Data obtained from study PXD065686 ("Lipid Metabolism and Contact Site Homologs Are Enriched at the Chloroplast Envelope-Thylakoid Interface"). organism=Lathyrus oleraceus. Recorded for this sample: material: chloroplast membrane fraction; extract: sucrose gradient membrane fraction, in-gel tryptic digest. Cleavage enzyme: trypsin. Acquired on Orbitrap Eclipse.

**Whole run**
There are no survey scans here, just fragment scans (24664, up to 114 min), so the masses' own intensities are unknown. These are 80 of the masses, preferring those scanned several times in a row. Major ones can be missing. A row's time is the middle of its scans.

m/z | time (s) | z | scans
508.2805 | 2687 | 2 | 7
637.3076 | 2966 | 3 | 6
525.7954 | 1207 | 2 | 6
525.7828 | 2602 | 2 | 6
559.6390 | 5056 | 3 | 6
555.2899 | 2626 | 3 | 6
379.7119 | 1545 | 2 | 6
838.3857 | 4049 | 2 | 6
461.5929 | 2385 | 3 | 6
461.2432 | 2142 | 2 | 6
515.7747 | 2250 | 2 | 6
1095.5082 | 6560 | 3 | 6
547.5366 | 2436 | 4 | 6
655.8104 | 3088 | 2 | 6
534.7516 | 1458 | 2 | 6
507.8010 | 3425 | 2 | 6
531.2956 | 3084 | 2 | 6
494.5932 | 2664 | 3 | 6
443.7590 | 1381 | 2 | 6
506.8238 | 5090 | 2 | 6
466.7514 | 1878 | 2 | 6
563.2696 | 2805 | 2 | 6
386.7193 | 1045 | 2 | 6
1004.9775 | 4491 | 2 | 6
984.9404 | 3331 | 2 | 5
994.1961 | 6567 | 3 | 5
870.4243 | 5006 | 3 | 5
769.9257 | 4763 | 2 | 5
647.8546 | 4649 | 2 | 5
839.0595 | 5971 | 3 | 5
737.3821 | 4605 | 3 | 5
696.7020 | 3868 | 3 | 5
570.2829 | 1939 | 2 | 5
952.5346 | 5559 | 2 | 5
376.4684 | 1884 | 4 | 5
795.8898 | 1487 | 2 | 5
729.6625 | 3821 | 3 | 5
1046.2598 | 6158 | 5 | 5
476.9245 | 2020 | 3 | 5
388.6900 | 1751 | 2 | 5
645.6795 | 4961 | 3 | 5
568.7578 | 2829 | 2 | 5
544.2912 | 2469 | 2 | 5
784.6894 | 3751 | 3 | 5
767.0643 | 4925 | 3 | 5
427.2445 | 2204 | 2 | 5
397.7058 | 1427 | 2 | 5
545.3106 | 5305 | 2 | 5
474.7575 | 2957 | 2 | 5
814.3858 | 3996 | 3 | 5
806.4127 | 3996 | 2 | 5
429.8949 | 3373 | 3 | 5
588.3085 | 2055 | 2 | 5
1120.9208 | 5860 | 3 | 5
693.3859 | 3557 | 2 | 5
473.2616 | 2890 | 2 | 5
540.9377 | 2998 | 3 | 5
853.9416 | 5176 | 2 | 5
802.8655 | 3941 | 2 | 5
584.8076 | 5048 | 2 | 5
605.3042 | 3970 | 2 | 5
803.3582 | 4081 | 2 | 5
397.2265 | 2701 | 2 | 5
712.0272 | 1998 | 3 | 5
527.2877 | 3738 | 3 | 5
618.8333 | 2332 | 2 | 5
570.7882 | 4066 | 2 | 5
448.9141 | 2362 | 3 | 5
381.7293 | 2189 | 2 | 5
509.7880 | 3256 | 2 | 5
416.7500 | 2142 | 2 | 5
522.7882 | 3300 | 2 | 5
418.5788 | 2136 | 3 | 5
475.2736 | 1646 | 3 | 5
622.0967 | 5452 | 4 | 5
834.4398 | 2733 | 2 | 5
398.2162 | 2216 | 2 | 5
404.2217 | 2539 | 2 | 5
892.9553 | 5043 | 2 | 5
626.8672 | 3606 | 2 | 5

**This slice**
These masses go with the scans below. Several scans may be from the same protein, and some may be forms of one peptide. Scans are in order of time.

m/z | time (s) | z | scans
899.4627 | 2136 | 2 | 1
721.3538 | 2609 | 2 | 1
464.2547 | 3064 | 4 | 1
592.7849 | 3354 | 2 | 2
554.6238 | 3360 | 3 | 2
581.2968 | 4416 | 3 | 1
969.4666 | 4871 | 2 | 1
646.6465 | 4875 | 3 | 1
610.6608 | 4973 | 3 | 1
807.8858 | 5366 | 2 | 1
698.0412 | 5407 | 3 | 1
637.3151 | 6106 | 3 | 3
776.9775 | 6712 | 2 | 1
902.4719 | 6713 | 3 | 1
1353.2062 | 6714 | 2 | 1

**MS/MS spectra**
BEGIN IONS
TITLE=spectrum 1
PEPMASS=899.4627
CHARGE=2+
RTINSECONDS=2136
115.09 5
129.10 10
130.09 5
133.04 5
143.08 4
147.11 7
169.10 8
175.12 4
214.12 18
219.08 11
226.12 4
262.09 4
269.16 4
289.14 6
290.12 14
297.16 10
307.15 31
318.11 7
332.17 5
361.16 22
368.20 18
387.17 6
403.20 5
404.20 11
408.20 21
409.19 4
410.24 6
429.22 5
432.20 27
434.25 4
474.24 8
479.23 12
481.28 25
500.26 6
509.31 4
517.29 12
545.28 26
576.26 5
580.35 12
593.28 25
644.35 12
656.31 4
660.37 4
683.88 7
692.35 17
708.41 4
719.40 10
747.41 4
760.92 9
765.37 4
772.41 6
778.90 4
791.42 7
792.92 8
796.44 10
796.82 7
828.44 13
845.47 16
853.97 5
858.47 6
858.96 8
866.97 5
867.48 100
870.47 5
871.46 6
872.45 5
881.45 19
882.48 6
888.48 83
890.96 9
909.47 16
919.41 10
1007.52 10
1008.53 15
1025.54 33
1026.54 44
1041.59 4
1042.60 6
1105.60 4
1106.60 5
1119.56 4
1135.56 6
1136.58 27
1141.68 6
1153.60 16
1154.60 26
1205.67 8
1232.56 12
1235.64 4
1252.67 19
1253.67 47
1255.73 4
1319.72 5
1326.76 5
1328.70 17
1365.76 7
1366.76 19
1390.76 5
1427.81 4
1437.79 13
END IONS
Assigned peaks: -
Putative peptide: no peptide assigned

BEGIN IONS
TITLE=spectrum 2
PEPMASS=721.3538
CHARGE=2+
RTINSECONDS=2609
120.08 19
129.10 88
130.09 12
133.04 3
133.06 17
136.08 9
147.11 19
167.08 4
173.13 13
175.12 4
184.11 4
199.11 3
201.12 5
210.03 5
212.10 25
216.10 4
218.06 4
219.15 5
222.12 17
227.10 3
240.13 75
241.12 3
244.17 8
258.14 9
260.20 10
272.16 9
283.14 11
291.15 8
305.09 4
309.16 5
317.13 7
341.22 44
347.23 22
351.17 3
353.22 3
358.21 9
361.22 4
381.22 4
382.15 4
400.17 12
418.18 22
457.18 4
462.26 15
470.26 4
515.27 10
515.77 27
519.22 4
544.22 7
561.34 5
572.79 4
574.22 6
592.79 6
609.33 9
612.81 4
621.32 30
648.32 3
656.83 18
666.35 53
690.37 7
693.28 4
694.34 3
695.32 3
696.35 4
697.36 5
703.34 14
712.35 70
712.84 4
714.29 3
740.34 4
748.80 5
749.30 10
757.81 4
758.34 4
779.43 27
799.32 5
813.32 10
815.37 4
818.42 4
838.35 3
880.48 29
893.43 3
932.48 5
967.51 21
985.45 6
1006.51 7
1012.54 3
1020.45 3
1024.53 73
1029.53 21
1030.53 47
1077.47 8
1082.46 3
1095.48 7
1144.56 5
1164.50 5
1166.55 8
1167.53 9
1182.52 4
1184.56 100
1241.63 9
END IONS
Assigned peaks:
ion	m/z
imm F	120.08
y1-H2O+	129.10
y1-NH3+	130.09
imm C(cam)	133.04
y1+	147.11
int. C(cam)G	218.06
b2-H2O+	240.13
b2-NH3+	241.12
b2+	258.14
y2+	260.20
int. TLG	272.16
int. C(cam)GS	305.09
y3+	347.23
y7-H2O++	381.22
b3-H2O+	400.17
b3+	418.18
b4-H2O+	457.18
y4+	462.26
b5-H2O+	544.22
y11++	592.79
y5+	609.33
y12-NH3++	648.32
y12++	656.83
y6+	666.35
precursor-H2O++	712.35
precursor-NH3++	712.84
y7+	779.43
b8-H2O+	815.37
y8+	880.48
y9+	967.51
y10+	1024.53
b10-H2O+	1077.47
b10+	1095.48
b11-H2O+	1164.50
y11-H2O+	1166.55
y11-NH3+	1167.53
b11+	1182.52
y11+	1184.56
Putative peptide: EKC(cam)GSTLGFDSLK, 0.99
From: Uncharacterized protein (KIW84_057316, A0A9D5ANP0)
Probable second peptide in the scan: SLPNPNQETVSVR (2+, m/z 720.88): y1+ 175.12, b2+ 201.12, y3+ 361.22, y5+ 561.34, y8+ 932.48, y9+ 1029.53

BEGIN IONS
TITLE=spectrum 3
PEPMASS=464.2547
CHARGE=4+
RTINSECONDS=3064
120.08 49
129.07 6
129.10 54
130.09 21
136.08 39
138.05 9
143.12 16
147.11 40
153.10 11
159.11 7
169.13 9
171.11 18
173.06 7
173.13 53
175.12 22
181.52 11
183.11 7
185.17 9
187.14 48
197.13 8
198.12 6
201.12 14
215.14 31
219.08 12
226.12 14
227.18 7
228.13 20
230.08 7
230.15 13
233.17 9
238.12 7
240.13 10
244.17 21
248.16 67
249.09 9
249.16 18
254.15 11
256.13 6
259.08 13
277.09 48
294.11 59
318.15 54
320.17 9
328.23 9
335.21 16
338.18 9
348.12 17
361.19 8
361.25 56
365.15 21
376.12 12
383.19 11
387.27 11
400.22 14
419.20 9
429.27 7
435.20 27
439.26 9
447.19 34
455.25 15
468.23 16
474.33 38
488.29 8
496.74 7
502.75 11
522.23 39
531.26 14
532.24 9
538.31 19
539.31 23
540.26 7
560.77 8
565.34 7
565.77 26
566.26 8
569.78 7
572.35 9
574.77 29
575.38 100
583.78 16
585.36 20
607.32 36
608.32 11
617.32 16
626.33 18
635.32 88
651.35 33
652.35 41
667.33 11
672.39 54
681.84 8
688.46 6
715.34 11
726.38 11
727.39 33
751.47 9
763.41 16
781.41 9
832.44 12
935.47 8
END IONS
Assigned peaks:
ion	m/z
y1-H2O+	129.10
y1-NH3+	130.09
imm Y	136.08
y1+	147.11
int. GDG	230.08
y2-H2O+	230.15
y2+	248.16
int. ITL	328.23
y3+	361.25
int. TLLT	429.27
b3+	435.20
b8++	468.23
y4+	474.33
b9++	496.74
b4+	522.23
b10-H2O++	531.26
b10++	540.26
b11-H2O++	574.77
y5+	575.38
b11++	583.78
a5+	607.32
b5+	635.32
b13-H2O++	681.84
y6+	688.46
b6+	763.41
Putative peptide: RYDSIKGDGSSITLLTK, 0.99
From: Uncharacterized protein (KIW84_057316, A0A9D5ANP0)

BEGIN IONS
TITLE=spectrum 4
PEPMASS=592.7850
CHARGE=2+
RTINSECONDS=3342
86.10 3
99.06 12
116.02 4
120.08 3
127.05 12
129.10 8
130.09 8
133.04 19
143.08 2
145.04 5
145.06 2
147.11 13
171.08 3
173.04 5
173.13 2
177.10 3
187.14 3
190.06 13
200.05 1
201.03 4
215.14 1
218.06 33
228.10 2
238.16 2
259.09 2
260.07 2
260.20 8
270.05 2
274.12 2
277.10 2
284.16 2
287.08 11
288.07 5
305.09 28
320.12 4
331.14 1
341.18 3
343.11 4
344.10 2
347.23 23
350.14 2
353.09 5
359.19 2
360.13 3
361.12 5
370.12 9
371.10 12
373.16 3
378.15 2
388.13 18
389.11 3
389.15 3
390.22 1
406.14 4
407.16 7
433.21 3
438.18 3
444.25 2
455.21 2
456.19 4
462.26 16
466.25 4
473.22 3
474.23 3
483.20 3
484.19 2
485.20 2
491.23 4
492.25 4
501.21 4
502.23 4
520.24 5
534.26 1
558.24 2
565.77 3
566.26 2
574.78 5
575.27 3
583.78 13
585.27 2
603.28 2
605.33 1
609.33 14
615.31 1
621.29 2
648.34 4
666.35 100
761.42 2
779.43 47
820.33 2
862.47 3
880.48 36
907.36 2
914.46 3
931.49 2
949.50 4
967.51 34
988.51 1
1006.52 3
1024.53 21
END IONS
Compared with scan 2, the neutral mass is about 257.14 Da lighter. Recurring here: scan 2's y3+, y4+, y5+, y6+, y7+, y8+, y9+ and y10+.
Assigned peaks:
ion	m/z
imm L/I	86.10
imm F	120.08
int. GS-H2O	127.05
y1-H2O+	129.10
y1-NH3+	130.09
a1+	133.04
int. GS	145.06
y1+	147.11
int. TL-CO	187.14
a2+	190.06
b2-H2O+	200.05
int. TL	215.14
b2+	218.06
y2+	260.20
a3+	277.10
b3-H2O+	287.08
b3+	305.09
int. GFD	320.12
y3+	347.23
int. FDS	350.14
int. GSTL	359.19
a4+	378.15
b4-H2O+	388.13
y7++	390.22
b4+	406.14
int. GFDS	407.16
int. LGFD	433.21
y4-H2O+	444.25
y4+	462.26
b5-H2O+	501.21
b6-H2O+	558.24
precursor-H2O++	583.78
y5+	609.33
y6-H2O+	648.34
y6+	666.35
y7-H2O+	761.42
y7+	779.43
b8-H2O+	820.33
y8-H2O+	862.47
y8+	880.48
b9-H2O+	907.36
y9-H2O+	949.50
y9+	967.51
y10-H2O+	1006.52
y10+	1024.53
Putative peptide: C(cam)GSTLGFDSLK, 0.99
From: Uncharacterized protein (KIW84_057316, A0A9D5ANP0)

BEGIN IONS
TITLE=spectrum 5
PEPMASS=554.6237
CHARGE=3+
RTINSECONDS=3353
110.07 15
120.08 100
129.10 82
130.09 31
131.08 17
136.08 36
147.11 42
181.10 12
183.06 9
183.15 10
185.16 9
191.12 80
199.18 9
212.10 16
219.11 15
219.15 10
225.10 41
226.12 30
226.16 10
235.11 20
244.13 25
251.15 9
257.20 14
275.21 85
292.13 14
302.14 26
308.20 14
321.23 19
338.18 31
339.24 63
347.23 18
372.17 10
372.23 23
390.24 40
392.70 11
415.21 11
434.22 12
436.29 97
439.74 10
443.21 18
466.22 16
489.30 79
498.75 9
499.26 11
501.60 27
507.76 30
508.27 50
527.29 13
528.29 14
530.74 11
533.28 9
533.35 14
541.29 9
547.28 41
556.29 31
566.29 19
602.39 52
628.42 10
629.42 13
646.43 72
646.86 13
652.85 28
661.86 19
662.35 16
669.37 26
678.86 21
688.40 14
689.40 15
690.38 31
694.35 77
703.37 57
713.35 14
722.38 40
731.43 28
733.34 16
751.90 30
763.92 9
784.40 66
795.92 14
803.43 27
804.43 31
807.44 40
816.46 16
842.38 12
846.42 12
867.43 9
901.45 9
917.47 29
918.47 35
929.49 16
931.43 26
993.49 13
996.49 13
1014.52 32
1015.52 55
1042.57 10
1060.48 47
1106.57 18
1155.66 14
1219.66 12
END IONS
Assigned peaks:
ion	m/z
imm H	110.07
imm F	120.08
y1-H2O+	129.10
y1-NH3+	130.09
y1+	147.11
a2+	191.12
b2+	219.11
y2-H2O+	257.20
y2+	275.21
int. SHL	338.18
int. FSH	372.17
y3-H2O+	372.23
y3+	390.24
b7++	392.70
a4+	415.21
y7++	439.74
b4+	443.21
b8++	466.22
y4+	489.30
a5+	528.29
b9++	530.74
b5+	556.29
y5+	602.39
y11-CH4SO++	646.86
b6+	669.37
y11++	678.86
y12-CH4SO++	690.38
y12++	722.38
y6+	731.43
b7+	784.40
y13++	795.92
b8-CH4SO+	867.43
b8+	931.43
y8+	993.49
b9-CH4SO+	996.49
b9+	1060.48
y9+	1106.57
y10-CH4SO+	1155.66
y10+	1219.66
Putative peptide: AFSHLLDM(ox)ELVDKK, 0.99
From: Uncharacterized protein (KIW84_057316, A0A9D5ANP0)
Probable second peptide in the scan: SDVLFGESVR (2+, m/z 554.79): b3+ 302.14, y5+ 547.28, y6+ 694.35, y7+ 807.44

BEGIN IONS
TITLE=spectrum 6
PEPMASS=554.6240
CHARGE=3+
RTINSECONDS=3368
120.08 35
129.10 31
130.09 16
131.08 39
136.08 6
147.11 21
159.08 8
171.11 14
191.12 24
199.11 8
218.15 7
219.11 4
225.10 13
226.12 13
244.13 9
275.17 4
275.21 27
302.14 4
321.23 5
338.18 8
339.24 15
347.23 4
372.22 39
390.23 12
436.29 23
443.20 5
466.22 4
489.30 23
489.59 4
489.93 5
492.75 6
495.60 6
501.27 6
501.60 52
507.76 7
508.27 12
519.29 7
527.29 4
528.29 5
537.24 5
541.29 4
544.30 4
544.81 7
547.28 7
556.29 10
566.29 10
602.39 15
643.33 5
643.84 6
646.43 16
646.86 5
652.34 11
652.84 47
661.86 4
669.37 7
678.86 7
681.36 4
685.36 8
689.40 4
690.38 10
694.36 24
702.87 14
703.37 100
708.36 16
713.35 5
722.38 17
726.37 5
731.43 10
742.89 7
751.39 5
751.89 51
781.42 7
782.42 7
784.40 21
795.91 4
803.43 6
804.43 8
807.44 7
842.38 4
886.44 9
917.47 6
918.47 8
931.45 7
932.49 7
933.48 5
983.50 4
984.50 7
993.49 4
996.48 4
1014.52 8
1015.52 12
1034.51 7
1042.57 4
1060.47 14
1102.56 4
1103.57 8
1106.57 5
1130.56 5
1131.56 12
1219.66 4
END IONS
The same precursor as scan 5 and at about the same time. The peaks in common include that scan's y5+, y6+, y8+, y9+, y10+, y11++, y12++ and y13++.
Assigned peaks:
ion	m/z
imm F	120.08
y1-H2O+	129.10
y1-NH3+	130.09
y1+	147.11
a2+	191.12
b2+	219.11
y2+	275.21
int. SHL	338.18
y3-H2O+	372.22
y3+	390.23
b4+	443.20
b8++	466.22
y4+	489.30
a5+	528.29
b5+	556.29
y5+	602.39
y11-CH4SO++	646.86
b6+	669.37
y11++	678.86
y12-CH4SO++	690.38
y12++	722.38
y6+	731.43
b7+	784.40
y13++	795.91
y8+	993.49
b9-CH4SO+	996.48
y9-CH4SO+	1042.57
b9+	1060.47
y9+	1106.57
y10+	1219.66
Putative peptide: AFSHLLDM(ox)ELVDKK, 0.99
From: Uncharacterized protein (KIW84_057316, A0A9D5ANP0)

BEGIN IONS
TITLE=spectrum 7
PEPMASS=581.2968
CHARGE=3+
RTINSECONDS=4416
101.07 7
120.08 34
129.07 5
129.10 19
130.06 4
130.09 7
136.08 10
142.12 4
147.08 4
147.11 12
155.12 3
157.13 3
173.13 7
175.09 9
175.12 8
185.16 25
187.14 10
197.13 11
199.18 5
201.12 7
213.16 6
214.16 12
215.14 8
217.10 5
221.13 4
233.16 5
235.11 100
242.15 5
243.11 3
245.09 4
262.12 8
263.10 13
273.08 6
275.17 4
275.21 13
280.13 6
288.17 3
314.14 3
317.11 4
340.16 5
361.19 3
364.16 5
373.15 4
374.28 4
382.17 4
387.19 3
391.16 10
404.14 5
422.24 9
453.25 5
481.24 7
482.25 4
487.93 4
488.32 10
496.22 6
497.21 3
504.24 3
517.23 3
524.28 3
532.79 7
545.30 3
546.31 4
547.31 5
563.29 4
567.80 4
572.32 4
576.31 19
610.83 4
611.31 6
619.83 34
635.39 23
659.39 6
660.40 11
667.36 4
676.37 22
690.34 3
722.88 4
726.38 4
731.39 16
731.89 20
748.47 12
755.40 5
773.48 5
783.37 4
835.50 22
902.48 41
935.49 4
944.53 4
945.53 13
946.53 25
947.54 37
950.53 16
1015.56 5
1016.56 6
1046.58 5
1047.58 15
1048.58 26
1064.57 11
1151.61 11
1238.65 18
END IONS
Assigned peaks:
ion	m/z
imm Q	101.07
imm F	120.08
y1-H2O+	129.10
y1-NH3+	130.09
y1+	147.11
int. LS-CO	173.13
int. LS	201.12
int. QL-CO	214.16
a2+	235.11
int. QL	242.15
b2-H2O+	245.09
int. FN	262.12
b2+	263.10
y2+	275.21
int. SND	317.11
int. FNV	361.19
b3-H2O+	373.15
y3+	374.28
b3+	391.16
int. SSND	404.14
y4+	488.32
b4+	504.24
y9-NH3++	524.28
y9++	532.79
y10-NH3++	567.80
y10++	576.31
y11-H2O++	610.83
y11-NH3++	611.31
y11++	619.83
y5+	635.39
y12-H2O++	667.36
y12++	676.37
y13-H2O++	731.39
y13-NH3++	731.89
y6+	748.47
y7+	835.50
y8+	950.53
y9+	1064.57
y10+	1151.61
y11+	1238.65
Putative peptide: DFQLSSNDSLFNVKK, 0.99
From: Uncharacterized protein (KIW84_057316, A0A9D5ANP0)

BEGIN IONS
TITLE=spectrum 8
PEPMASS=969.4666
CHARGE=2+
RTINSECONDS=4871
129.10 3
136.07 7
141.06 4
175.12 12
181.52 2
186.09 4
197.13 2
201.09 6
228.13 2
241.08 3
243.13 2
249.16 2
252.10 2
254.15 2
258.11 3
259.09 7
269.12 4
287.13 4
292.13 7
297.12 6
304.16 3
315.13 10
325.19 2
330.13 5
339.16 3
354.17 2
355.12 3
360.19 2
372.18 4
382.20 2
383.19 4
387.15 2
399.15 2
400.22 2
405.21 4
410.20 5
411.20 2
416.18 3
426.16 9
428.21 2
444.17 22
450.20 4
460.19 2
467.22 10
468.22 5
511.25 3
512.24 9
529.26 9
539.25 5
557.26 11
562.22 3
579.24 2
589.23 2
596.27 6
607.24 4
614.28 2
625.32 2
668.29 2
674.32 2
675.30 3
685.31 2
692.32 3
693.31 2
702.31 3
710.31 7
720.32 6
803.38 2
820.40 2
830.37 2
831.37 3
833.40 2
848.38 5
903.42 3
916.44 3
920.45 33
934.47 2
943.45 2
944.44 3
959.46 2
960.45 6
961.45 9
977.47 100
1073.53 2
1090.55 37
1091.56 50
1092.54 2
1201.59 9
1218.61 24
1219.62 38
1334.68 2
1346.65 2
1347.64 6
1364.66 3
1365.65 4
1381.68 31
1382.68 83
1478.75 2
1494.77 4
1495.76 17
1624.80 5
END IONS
Assigned peaks:
ion	m/z
imm Y	136.07
y1+	175.12
b3+	186.09
int. AE	201.09
int. LN	228.13
int. EE-H2O	241.08
int. EI	243.13
int. GAE	258.11
int. EE	259.09
y2-NH3+	287.13
int. YQ	292.13
b4-H2O+	297.12
y2+	304.16
b4+	315.13
int. PLN	325.19
int. AEE	330.13
int. EEI-H2O	354.17
int. EEI	372.18
int. GAEE	387.15
int. IYQ	405.21
a5+	416.18
b5-H2O+	426.16
b5+	444.17
y3-NH3+	450.20
y3+	467.22
a6+	529.26
b6-H2O+	539.25
b6+	557.26
y4-NH3+	579.24
y4+	596.27
b7-H2O+	702.31
y5+	710.31
b7+	720.32
b8-H2O+	830.37
b8+	848.38
y7-NH3+	903.42
y7+	920.45
b9-H2O+	943.45
b9-NH3+	944.44
y8-H2O+	959.46
b9+	961.45
y8+	977.47
y9-NH3+	1073.53
y9+	1090.55
y10-NH3+	1201.59
y10+	1218.61
y11-NH3+	1364.66
y11-NH3+ isotope	1365.65
y11+	1381.68
y12+	1494.77
Putative peptide: GGAEEIYQLGPLNEYER, 0.99
From: Malate dehydrogenase (MDH, Q5JC56)

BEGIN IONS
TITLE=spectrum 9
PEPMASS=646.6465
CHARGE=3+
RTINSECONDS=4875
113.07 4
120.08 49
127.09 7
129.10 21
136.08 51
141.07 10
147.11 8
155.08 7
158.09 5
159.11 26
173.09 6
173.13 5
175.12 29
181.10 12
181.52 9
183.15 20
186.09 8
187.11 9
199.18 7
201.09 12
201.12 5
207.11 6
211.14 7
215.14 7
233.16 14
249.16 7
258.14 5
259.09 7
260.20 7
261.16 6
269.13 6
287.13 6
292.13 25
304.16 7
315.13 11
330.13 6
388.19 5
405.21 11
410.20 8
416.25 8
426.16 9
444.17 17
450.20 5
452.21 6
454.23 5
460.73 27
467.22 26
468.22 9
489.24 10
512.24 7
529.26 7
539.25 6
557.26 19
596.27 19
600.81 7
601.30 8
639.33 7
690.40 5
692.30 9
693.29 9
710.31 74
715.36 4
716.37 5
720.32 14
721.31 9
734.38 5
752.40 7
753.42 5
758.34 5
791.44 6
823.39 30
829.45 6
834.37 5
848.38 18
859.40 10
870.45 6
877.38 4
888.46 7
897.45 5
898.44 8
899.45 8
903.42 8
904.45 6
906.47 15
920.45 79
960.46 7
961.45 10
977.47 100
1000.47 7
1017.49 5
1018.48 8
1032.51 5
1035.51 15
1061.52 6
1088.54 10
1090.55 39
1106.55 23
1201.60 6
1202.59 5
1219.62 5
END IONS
Same neutral mass as scan 8, at another charge and at about the same time. Recurring here: that scan's y1+, y2+, y3+, y4+, y5+, y7+, y8+ and y9+.
Assigned peaks:
ion	m/z
int. GP-CO	127.09
imm Y	136.08
int. GP	155.08
a3+	158.09
int. AE-CO	173.09
y1+	175.12
int. PL-CO	183.15
b3+	186.09
int. AE	201.09
int. PL	211.14
int. EE	259.09
y2-NH3+	287.13
int. YQ	292.13
y2+	304.16
b4+	315.13
int. AEE	330.13
int. IYQ	405.21
b5-H2O+	426.16
b5+	444.17
y3-NH3+	450.20
y7-NH3++	452.21
int. PLNE	454.23
y7++	460.73
y3+	467.22
y8++	489.24
a6+	529.26
b6-H2O+	539.25
b6+	557.26
y4+	596.27
y10-H2O++	600.81
y10-NH3++	601.30
y5-H2O+	692.30
y5-NH3+	693.29
y5+	710.31
b7+	720.32
y6+	823.39
b8+	848.38
y7-NH3+	903.42
y7+	920.45
y8-NH3+	960.46
b9+	961.45
y8+	977.47
b10-H2O+	1000.47
b10+	1018.48
y9+	1090.55
y10-NH3+	1201.60
Putative peptide: GGAEEIYQLGPLNEYER, 0.99
From: Malate dehydrogenase (MDH, Q5JC56)

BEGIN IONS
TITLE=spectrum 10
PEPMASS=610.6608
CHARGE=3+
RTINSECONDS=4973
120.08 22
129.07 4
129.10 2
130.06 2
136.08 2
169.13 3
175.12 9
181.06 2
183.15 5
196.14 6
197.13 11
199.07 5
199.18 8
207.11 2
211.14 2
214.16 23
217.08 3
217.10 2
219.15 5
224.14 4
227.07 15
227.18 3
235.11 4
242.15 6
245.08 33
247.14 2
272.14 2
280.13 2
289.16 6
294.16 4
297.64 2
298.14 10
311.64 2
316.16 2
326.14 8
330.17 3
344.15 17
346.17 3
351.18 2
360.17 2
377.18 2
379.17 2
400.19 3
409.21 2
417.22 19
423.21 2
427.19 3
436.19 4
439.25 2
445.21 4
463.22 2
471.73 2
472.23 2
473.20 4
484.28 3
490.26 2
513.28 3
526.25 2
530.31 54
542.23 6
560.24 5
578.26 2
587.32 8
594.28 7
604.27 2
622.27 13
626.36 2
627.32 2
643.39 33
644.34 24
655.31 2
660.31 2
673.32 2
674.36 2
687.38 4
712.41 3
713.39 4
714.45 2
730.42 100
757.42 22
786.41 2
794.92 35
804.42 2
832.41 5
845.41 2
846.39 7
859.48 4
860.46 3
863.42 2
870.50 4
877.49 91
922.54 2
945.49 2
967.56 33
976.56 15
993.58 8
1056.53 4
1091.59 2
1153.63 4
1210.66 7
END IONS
Assigned peaks:
ion	m/z
y1+	175.12
a2+	214.16
b2-H2O+	224.14
b2+	242.15
y2-H2O+	272.14
y5++	294.16
y3+	377.18
int. PGSH	379.17
b8-H2O++	423.21
int. PGSHG	436.19
b9-H2O++	471.73
b9-NH3++	472.23
y9++	484.28
y4+	490.26
y5+	587.32
int. PGSHGW	622.27
y6-NH3+	627.32
y6+	644.34
b7-NH3+	660.31
y12++	674.36
y7+	757.42
y15-NH3++	786.41
y15++	794.92
b8-H2O+	845.41
b8-NH3+	846.39
b8+	863.42
y8+	870.50
y9+	967.56
b10-NH3+	1056.53
y10+	1153.63
y11+	1210.66
Putative peptide: QIPGSHGWPILGPLSDR, 0.99
From: Uncharacterized protein (KIW84_057316, A0A9D5ANP0)
Probable second peptide in the scan: EDVFSILQNR (2+, m/z 610.82): b2+ 245.08, y2+ 289.16, b3+ 344.15, y3+ 417.22, y4+ 530.31, y5+ 643.39, y6+ 730.42, b7+ 804.42, y7+ 877.49, y8+ 976.56, y9+ 1091.59

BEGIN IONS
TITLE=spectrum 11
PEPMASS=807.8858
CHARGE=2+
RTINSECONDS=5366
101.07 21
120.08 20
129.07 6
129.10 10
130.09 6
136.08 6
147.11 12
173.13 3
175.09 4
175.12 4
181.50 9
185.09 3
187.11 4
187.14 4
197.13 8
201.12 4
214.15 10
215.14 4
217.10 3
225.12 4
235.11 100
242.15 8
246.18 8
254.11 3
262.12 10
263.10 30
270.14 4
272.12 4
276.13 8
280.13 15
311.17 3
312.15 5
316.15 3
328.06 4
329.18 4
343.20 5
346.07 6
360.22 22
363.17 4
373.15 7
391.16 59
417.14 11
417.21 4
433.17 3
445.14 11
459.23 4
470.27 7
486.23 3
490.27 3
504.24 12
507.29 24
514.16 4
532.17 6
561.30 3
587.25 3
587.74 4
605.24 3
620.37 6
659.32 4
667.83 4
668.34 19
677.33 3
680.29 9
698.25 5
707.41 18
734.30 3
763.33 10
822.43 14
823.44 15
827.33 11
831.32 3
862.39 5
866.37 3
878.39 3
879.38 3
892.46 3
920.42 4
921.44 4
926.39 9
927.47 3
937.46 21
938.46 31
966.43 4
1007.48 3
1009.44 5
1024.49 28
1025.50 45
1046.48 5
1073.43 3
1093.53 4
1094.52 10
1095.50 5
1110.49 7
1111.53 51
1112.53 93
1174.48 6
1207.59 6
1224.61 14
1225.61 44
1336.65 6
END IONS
Against scan 7, this peptide measures about 127.11 Da lighter. Shared peaks include scan 7's b2+, b3+, b4+ and y1+. Shifted by that mass: scan 7's y9+ to 937.46 (y8+ here), y10+ to 1024.49 (y9+ here), y11+ to 1111.53 (y10+ here).
Assigned peaks:
ion	m/z
imm Q	101.07
imm F	120.08
y1-H2O+	129.10
y1-NH3+	130.09
y1+	147.11
int. LS-CO	173.13
int. LS	201.12
int. QL-CO	214.15
a2+	235.11
int. QL	242.15
y2+	246.18
int. FN	262.12
b2+	263.10
int. FQ	276.13
int. QLS-H2O	311.17
int. DSL	316.15
int. QLS	329.18
y3-NH3+	343.20
y3+	360.22
a3+	363.17
b3-H2O+	373.15
b3+	391.16
y4-NH3+	490.27
b4+	504.24
y4+	507.29
y5+	620.37
y12-H2O++	667.83
y6+	707.41
y7+	822.43
y8+	937.46
y9+	1024.49
y10+	1111.53
y11-NH3+	1207.59
y11+	1224.61
Putative peptide: DFQLSSN(deam)DSLFNVK, 0.99
From: Uncharacterized protein (KIW84_057316, A0A9D5ANP0)

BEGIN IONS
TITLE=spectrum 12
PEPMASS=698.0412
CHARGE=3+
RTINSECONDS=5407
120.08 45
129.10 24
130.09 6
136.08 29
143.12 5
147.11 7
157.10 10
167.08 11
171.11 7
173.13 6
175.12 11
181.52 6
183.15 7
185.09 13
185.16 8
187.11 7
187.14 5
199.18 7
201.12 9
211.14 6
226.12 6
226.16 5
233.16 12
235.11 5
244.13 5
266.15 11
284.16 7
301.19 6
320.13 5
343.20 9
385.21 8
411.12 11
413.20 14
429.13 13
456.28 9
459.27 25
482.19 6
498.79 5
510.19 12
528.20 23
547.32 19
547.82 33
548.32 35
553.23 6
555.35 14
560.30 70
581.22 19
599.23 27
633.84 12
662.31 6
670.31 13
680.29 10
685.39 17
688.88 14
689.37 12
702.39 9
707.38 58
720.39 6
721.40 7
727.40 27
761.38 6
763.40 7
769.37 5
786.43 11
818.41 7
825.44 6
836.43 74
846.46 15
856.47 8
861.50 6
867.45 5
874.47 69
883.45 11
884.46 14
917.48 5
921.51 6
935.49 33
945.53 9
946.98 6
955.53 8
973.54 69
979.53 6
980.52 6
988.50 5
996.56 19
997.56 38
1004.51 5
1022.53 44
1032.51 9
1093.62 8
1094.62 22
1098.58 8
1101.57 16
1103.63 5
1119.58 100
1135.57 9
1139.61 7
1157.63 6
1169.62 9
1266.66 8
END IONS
Assigned peaks:
ion	m/z
imm F	120.08
int. VG-CO	129.10
int. VG	157.10
int. PS-H2O	167.08
y1+	175.12
int. PS	185.09
int. SV	187.11
b2-H2O+	226.12
b2+	244.13
int. VPS-H2O	266.15
int. VPS	284.16
int. GDF	320.13
b3+	343.20
int. LVGD	385.21
int. PSVE	413.20
b4+	456.28
y4+	459.27
b5+	555.35
y6-H2O+	689.37
y6+	707.38
b7+	727.40
y7-H2O+	818.41
y7+	836.43
b8+	874.47
y8-H2O+	917.48
y8+	935.49
b9-H2O+	955.53
b9+	973.54
y9-H2O+	1004.51
y9+	1022.53
y10-H2O+	1101.57
y10+	1119.58
b11-H2O+	1139.61
b11+	1157.63
Putative peptide: KDVLVGDFVPSVEFTGNIR, 0.99
From: Uncharacterized protein (KIW84_057316, A0A9D5ANP0)

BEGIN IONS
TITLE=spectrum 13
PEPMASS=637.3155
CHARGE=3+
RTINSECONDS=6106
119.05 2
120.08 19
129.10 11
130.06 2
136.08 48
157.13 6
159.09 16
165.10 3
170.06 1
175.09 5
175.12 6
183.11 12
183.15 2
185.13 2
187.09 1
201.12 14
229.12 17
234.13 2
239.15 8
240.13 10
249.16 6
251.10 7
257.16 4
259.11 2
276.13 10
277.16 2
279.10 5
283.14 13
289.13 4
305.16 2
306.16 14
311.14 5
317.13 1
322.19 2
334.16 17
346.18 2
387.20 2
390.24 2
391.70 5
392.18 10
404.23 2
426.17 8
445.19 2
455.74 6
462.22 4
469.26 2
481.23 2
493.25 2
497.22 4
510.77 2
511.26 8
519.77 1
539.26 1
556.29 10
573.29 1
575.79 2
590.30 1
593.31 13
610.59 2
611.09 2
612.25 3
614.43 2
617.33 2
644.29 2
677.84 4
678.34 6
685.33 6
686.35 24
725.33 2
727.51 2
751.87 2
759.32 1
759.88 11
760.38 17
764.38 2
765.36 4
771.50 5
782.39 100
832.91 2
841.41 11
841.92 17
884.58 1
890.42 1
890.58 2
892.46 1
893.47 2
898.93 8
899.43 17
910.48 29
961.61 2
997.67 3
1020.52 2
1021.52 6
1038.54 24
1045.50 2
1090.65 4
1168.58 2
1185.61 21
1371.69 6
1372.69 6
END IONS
Assigned peaks:
ion	m/z
imm F	120.08
imm Y	136.08
imm W	159.09
y1+	175.12
a2+	201.12
b2+	229.12
int. DY-CO	251.10
int. QK	257.16
int. FQ	276.13
int. DY	279.10
int. YF-CO	283.14
y2-NH3+	305.16
int. FW-CO	306.16
int. YF	311.14
y2+	322.19
int. FW	334.16
y6++	391.70
b3+	392.18
int. FQK	404.23
int. DYF	426.17
y7++	455.74
int. WFQ	462.22
y3+	469.26
int. FWF	481.23
int. YFW	497.22
y8-H2O++	510.77
y8-NH3++	511.26
y8++	519.77
y4+	556.29
y9++	593.31
int. DYFW	612.25
int. YFWF	644.29
y5+	685.33
y10++	686.35
b5+	725.33
y11++	759.88
y11++ isotope	760.38
y6-H2O+	764.38
y6-NH3+	765.36
y6+	782.39
y12++	841.41
y12++ isotope	841.92
y13-NH3++	890.42
y7-H2O+	892.46
y7-H2O+ isotope	893.47
y13++	898.93
y13++ isotope	899.43
y7+	910.48
y8-H2O+	1020.52
y8-NH3+	1021.52
y8+	1038.54
y9-NH3+	1168.58
y9+	1185.61
y10+	1371.69
y10+ isotope	1372.69
Putative peptide: LDYFWFQKPESFFR, 0.99
From: Uncharacterized protein (KIW84_057316, A0A9D5ANP0)

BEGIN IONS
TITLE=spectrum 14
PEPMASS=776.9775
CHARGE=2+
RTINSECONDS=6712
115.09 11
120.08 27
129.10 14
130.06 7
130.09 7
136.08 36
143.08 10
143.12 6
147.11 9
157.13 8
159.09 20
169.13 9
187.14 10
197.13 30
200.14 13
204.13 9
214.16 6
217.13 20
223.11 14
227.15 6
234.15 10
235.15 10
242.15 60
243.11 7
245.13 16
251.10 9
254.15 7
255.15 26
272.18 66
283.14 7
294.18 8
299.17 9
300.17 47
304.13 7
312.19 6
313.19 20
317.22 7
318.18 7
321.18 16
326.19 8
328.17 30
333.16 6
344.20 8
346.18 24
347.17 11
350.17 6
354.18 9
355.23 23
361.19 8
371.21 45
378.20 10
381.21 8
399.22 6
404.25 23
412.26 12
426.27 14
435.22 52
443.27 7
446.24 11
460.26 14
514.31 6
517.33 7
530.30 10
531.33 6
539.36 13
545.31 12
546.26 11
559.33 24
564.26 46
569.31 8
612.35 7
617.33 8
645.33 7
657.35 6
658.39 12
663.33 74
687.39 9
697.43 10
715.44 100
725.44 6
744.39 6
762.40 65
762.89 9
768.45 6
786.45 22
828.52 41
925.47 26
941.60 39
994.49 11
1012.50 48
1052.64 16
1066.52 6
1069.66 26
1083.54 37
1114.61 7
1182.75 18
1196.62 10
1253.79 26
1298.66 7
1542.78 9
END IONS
Assigned peaks:
ion	m/z
y1-H2O+	129.10
y1-NH3+	130.09
y1+	147.11
imm W	159.09
y2+	204.13
a2+	272.18
int. LPT-H2O	294.18
b2+	300.17
int. LPT	312.19
int. ALQ	313.19
y3+	317.22
int. LQL	355.23
b3+	371.21
int. PTIS	399.22
y4+	404.25
int. LALQ	426.27
y5+	517.33
b5+	612.35
y7-H2O+	697.43
y7+	715.44
b6+	725.44
y8+	828.52
y9+	941.60
y10-NH3+	1052.64
y10+	1069.66
y11+	1182.75
y12+	1253.79
Putative peptide: WLALQLLPTISIGK, 0.99
From: Uncharacterized protein (KIW84_057316, A0A9D5ANP0)

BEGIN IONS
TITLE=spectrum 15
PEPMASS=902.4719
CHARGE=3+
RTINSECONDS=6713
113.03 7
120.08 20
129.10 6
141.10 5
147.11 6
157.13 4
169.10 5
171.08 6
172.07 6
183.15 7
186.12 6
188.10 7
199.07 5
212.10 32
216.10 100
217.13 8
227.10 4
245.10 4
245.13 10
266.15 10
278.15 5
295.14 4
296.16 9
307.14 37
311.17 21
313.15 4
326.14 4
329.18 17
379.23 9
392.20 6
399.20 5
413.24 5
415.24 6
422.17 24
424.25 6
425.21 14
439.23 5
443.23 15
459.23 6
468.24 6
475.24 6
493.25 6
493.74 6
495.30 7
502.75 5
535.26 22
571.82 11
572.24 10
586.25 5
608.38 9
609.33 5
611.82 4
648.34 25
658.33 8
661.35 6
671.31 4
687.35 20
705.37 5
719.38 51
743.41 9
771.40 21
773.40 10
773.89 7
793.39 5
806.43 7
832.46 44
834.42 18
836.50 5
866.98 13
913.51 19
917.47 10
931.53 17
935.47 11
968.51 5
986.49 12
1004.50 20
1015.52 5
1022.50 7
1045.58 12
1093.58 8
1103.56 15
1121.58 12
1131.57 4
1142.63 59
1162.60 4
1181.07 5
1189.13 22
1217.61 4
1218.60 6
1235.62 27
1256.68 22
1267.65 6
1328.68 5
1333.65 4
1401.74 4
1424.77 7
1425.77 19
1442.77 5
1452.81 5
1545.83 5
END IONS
Assigned peaks:
ion	m/z
imm F	120.08
y1-H2O+	129.10
y1+	147.11
a2+	188.10
b2-NH3+	199.07
int. NP	212.10
b2+	216.10
int. FP-CO	217.13
int. FP	245.13
int. PPT-H2O	278.15
int. FF	295.14
int. PPT	296.16
y2+	307.14
b3-H2O+	311.17
b3+	329.18
int. FPF	392.20
int. ALLD	413.24
y3+	422.17
int. PNVI	424.25
int. PPTF	443.23
int. TFPF	493.25
int. PNVIA	495.30
y4+	535.26
y10++	571.82
int. PNVIAL	608.38
y5+	648.34
int. PPTFPF	687.35
y6+	719.38
a7+	743.41
b7+	771.40
y7+	832.46
y8+	931.53
b9+	1015.52
y9+	1045.58
y10+	1142.63
b10+	1162.60
y21++	1189.13
y11+	1256.68
b12-NH3+	1333.65
y13-H2O+	1424.77
y13+	1442.77
Putative peptide: TNIPPTFPFFTSVNPNVIALLDC(cam)K, 0.99
From: Uncharacterized protein (KIW84_057316, A0A9D5ANP0)

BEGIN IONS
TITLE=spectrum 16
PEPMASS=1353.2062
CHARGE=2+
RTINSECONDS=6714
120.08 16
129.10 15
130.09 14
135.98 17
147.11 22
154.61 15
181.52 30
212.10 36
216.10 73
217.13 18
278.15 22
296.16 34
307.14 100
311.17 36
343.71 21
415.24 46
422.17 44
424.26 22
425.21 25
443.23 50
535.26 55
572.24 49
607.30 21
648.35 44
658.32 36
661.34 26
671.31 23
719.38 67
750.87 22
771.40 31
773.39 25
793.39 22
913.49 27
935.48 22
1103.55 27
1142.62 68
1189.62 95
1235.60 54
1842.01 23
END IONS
Same neutral mass as scan 15, at another charge and at about the same time. The peaks in common include scan 15's b7+, y1+, y2+, y3+, y4+, y5+, y6+ and y10+.
Assigned peaks:
ion	m/z
imm F	120.08
y1-H2O+	129.10
y1-NH3+	130.09
y1+	147.11
int. NP	212.10
b2+	216.10
int. PPT-H2O	278.15
int. PPT	296.16
y2+	307.14
b3-H2O+	311.17
y3+	422.17
int. PNVI	424.26
int. VNPN	425.21
int. PPTF	443.23
y4+	535.26
b6-NH3+	607.30
y5+	648.35
y6+	719.38
b7+	771.40
y10+	1142.62
Putative peptide: TNIPPTFPFFTSVNPNVIALLDC(cam)K, 0.90
From: Uncharacterized protein (KIW84_057316, A0A9D5ANP0)

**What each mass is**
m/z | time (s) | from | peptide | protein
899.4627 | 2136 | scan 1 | unknown | -
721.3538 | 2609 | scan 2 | EKC(cam)GSTLGFDSLK | Uncharacterized protein (A0A9D5ANP0)
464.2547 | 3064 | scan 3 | RYDSIKGDGSSITLLTK | Uncharacterized protein (A0A9D5ANP0)
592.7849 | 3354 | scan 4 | C(cam)GSTLGFDSLK | Uncharacterized protein (A0A9D5ANP0)
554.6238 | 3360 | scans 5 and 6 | AFSHLLDM(ox)ELVDKK | Uncharacterized protein (A0A9D5ANP0)
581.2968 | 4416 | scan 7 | DFQLSSNDSLFNVKK | Uncharacterized protein (A0A9D5ANP0)
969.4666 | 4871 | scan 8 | GGAEEIYQLGPLNEYER | MDH
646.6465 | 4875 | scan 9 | GGAEEIYQLGPLNEYER | MDH
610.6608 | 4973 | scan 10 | QIPGSHGWPILGPLSDR | Uncharacterized protein (A0A9D5ANP0)
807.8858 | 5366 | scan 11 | DFQLSSN(deam)DSLFNVK | Uncharacterized protein (A0A9D5ANP0)
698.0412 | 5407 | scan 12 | KDVLVGDFVPSVEFTGNIR | Uncharacterized protein (A0A9D5ANP0)
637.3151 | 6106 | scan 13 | LDYFWFQKPESFFR | Uncharacterized protein (A0A9D5ANP0)
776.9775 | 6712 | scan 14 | WLALQLLPTISIGK | Uncharacterized protein (A0A9D5ANP0)
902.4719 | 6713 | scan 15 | TNIPPTFPFFTSVNPNVIALLDC(cam)K | Uncharacterized protein (A0A9D5ANP0)
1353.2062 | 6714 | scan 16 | TNIPPTFPFFTSVNPNVIALLDC(cam)K | Uncharacterized protein (A0A9D5ANP0)

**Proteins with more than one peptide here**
- Scans 2, 3, 4, 5, 6, 7, 10, 11, 12, 13, 14, 15 and 16: 11 peptides of Uncharacterized protein (KIW84_057316, A0A9D5ANP0). These scans cover residues 40-70, 83-138, 233-246, 341-353, 382-396 and 475-491 of its 493 residues.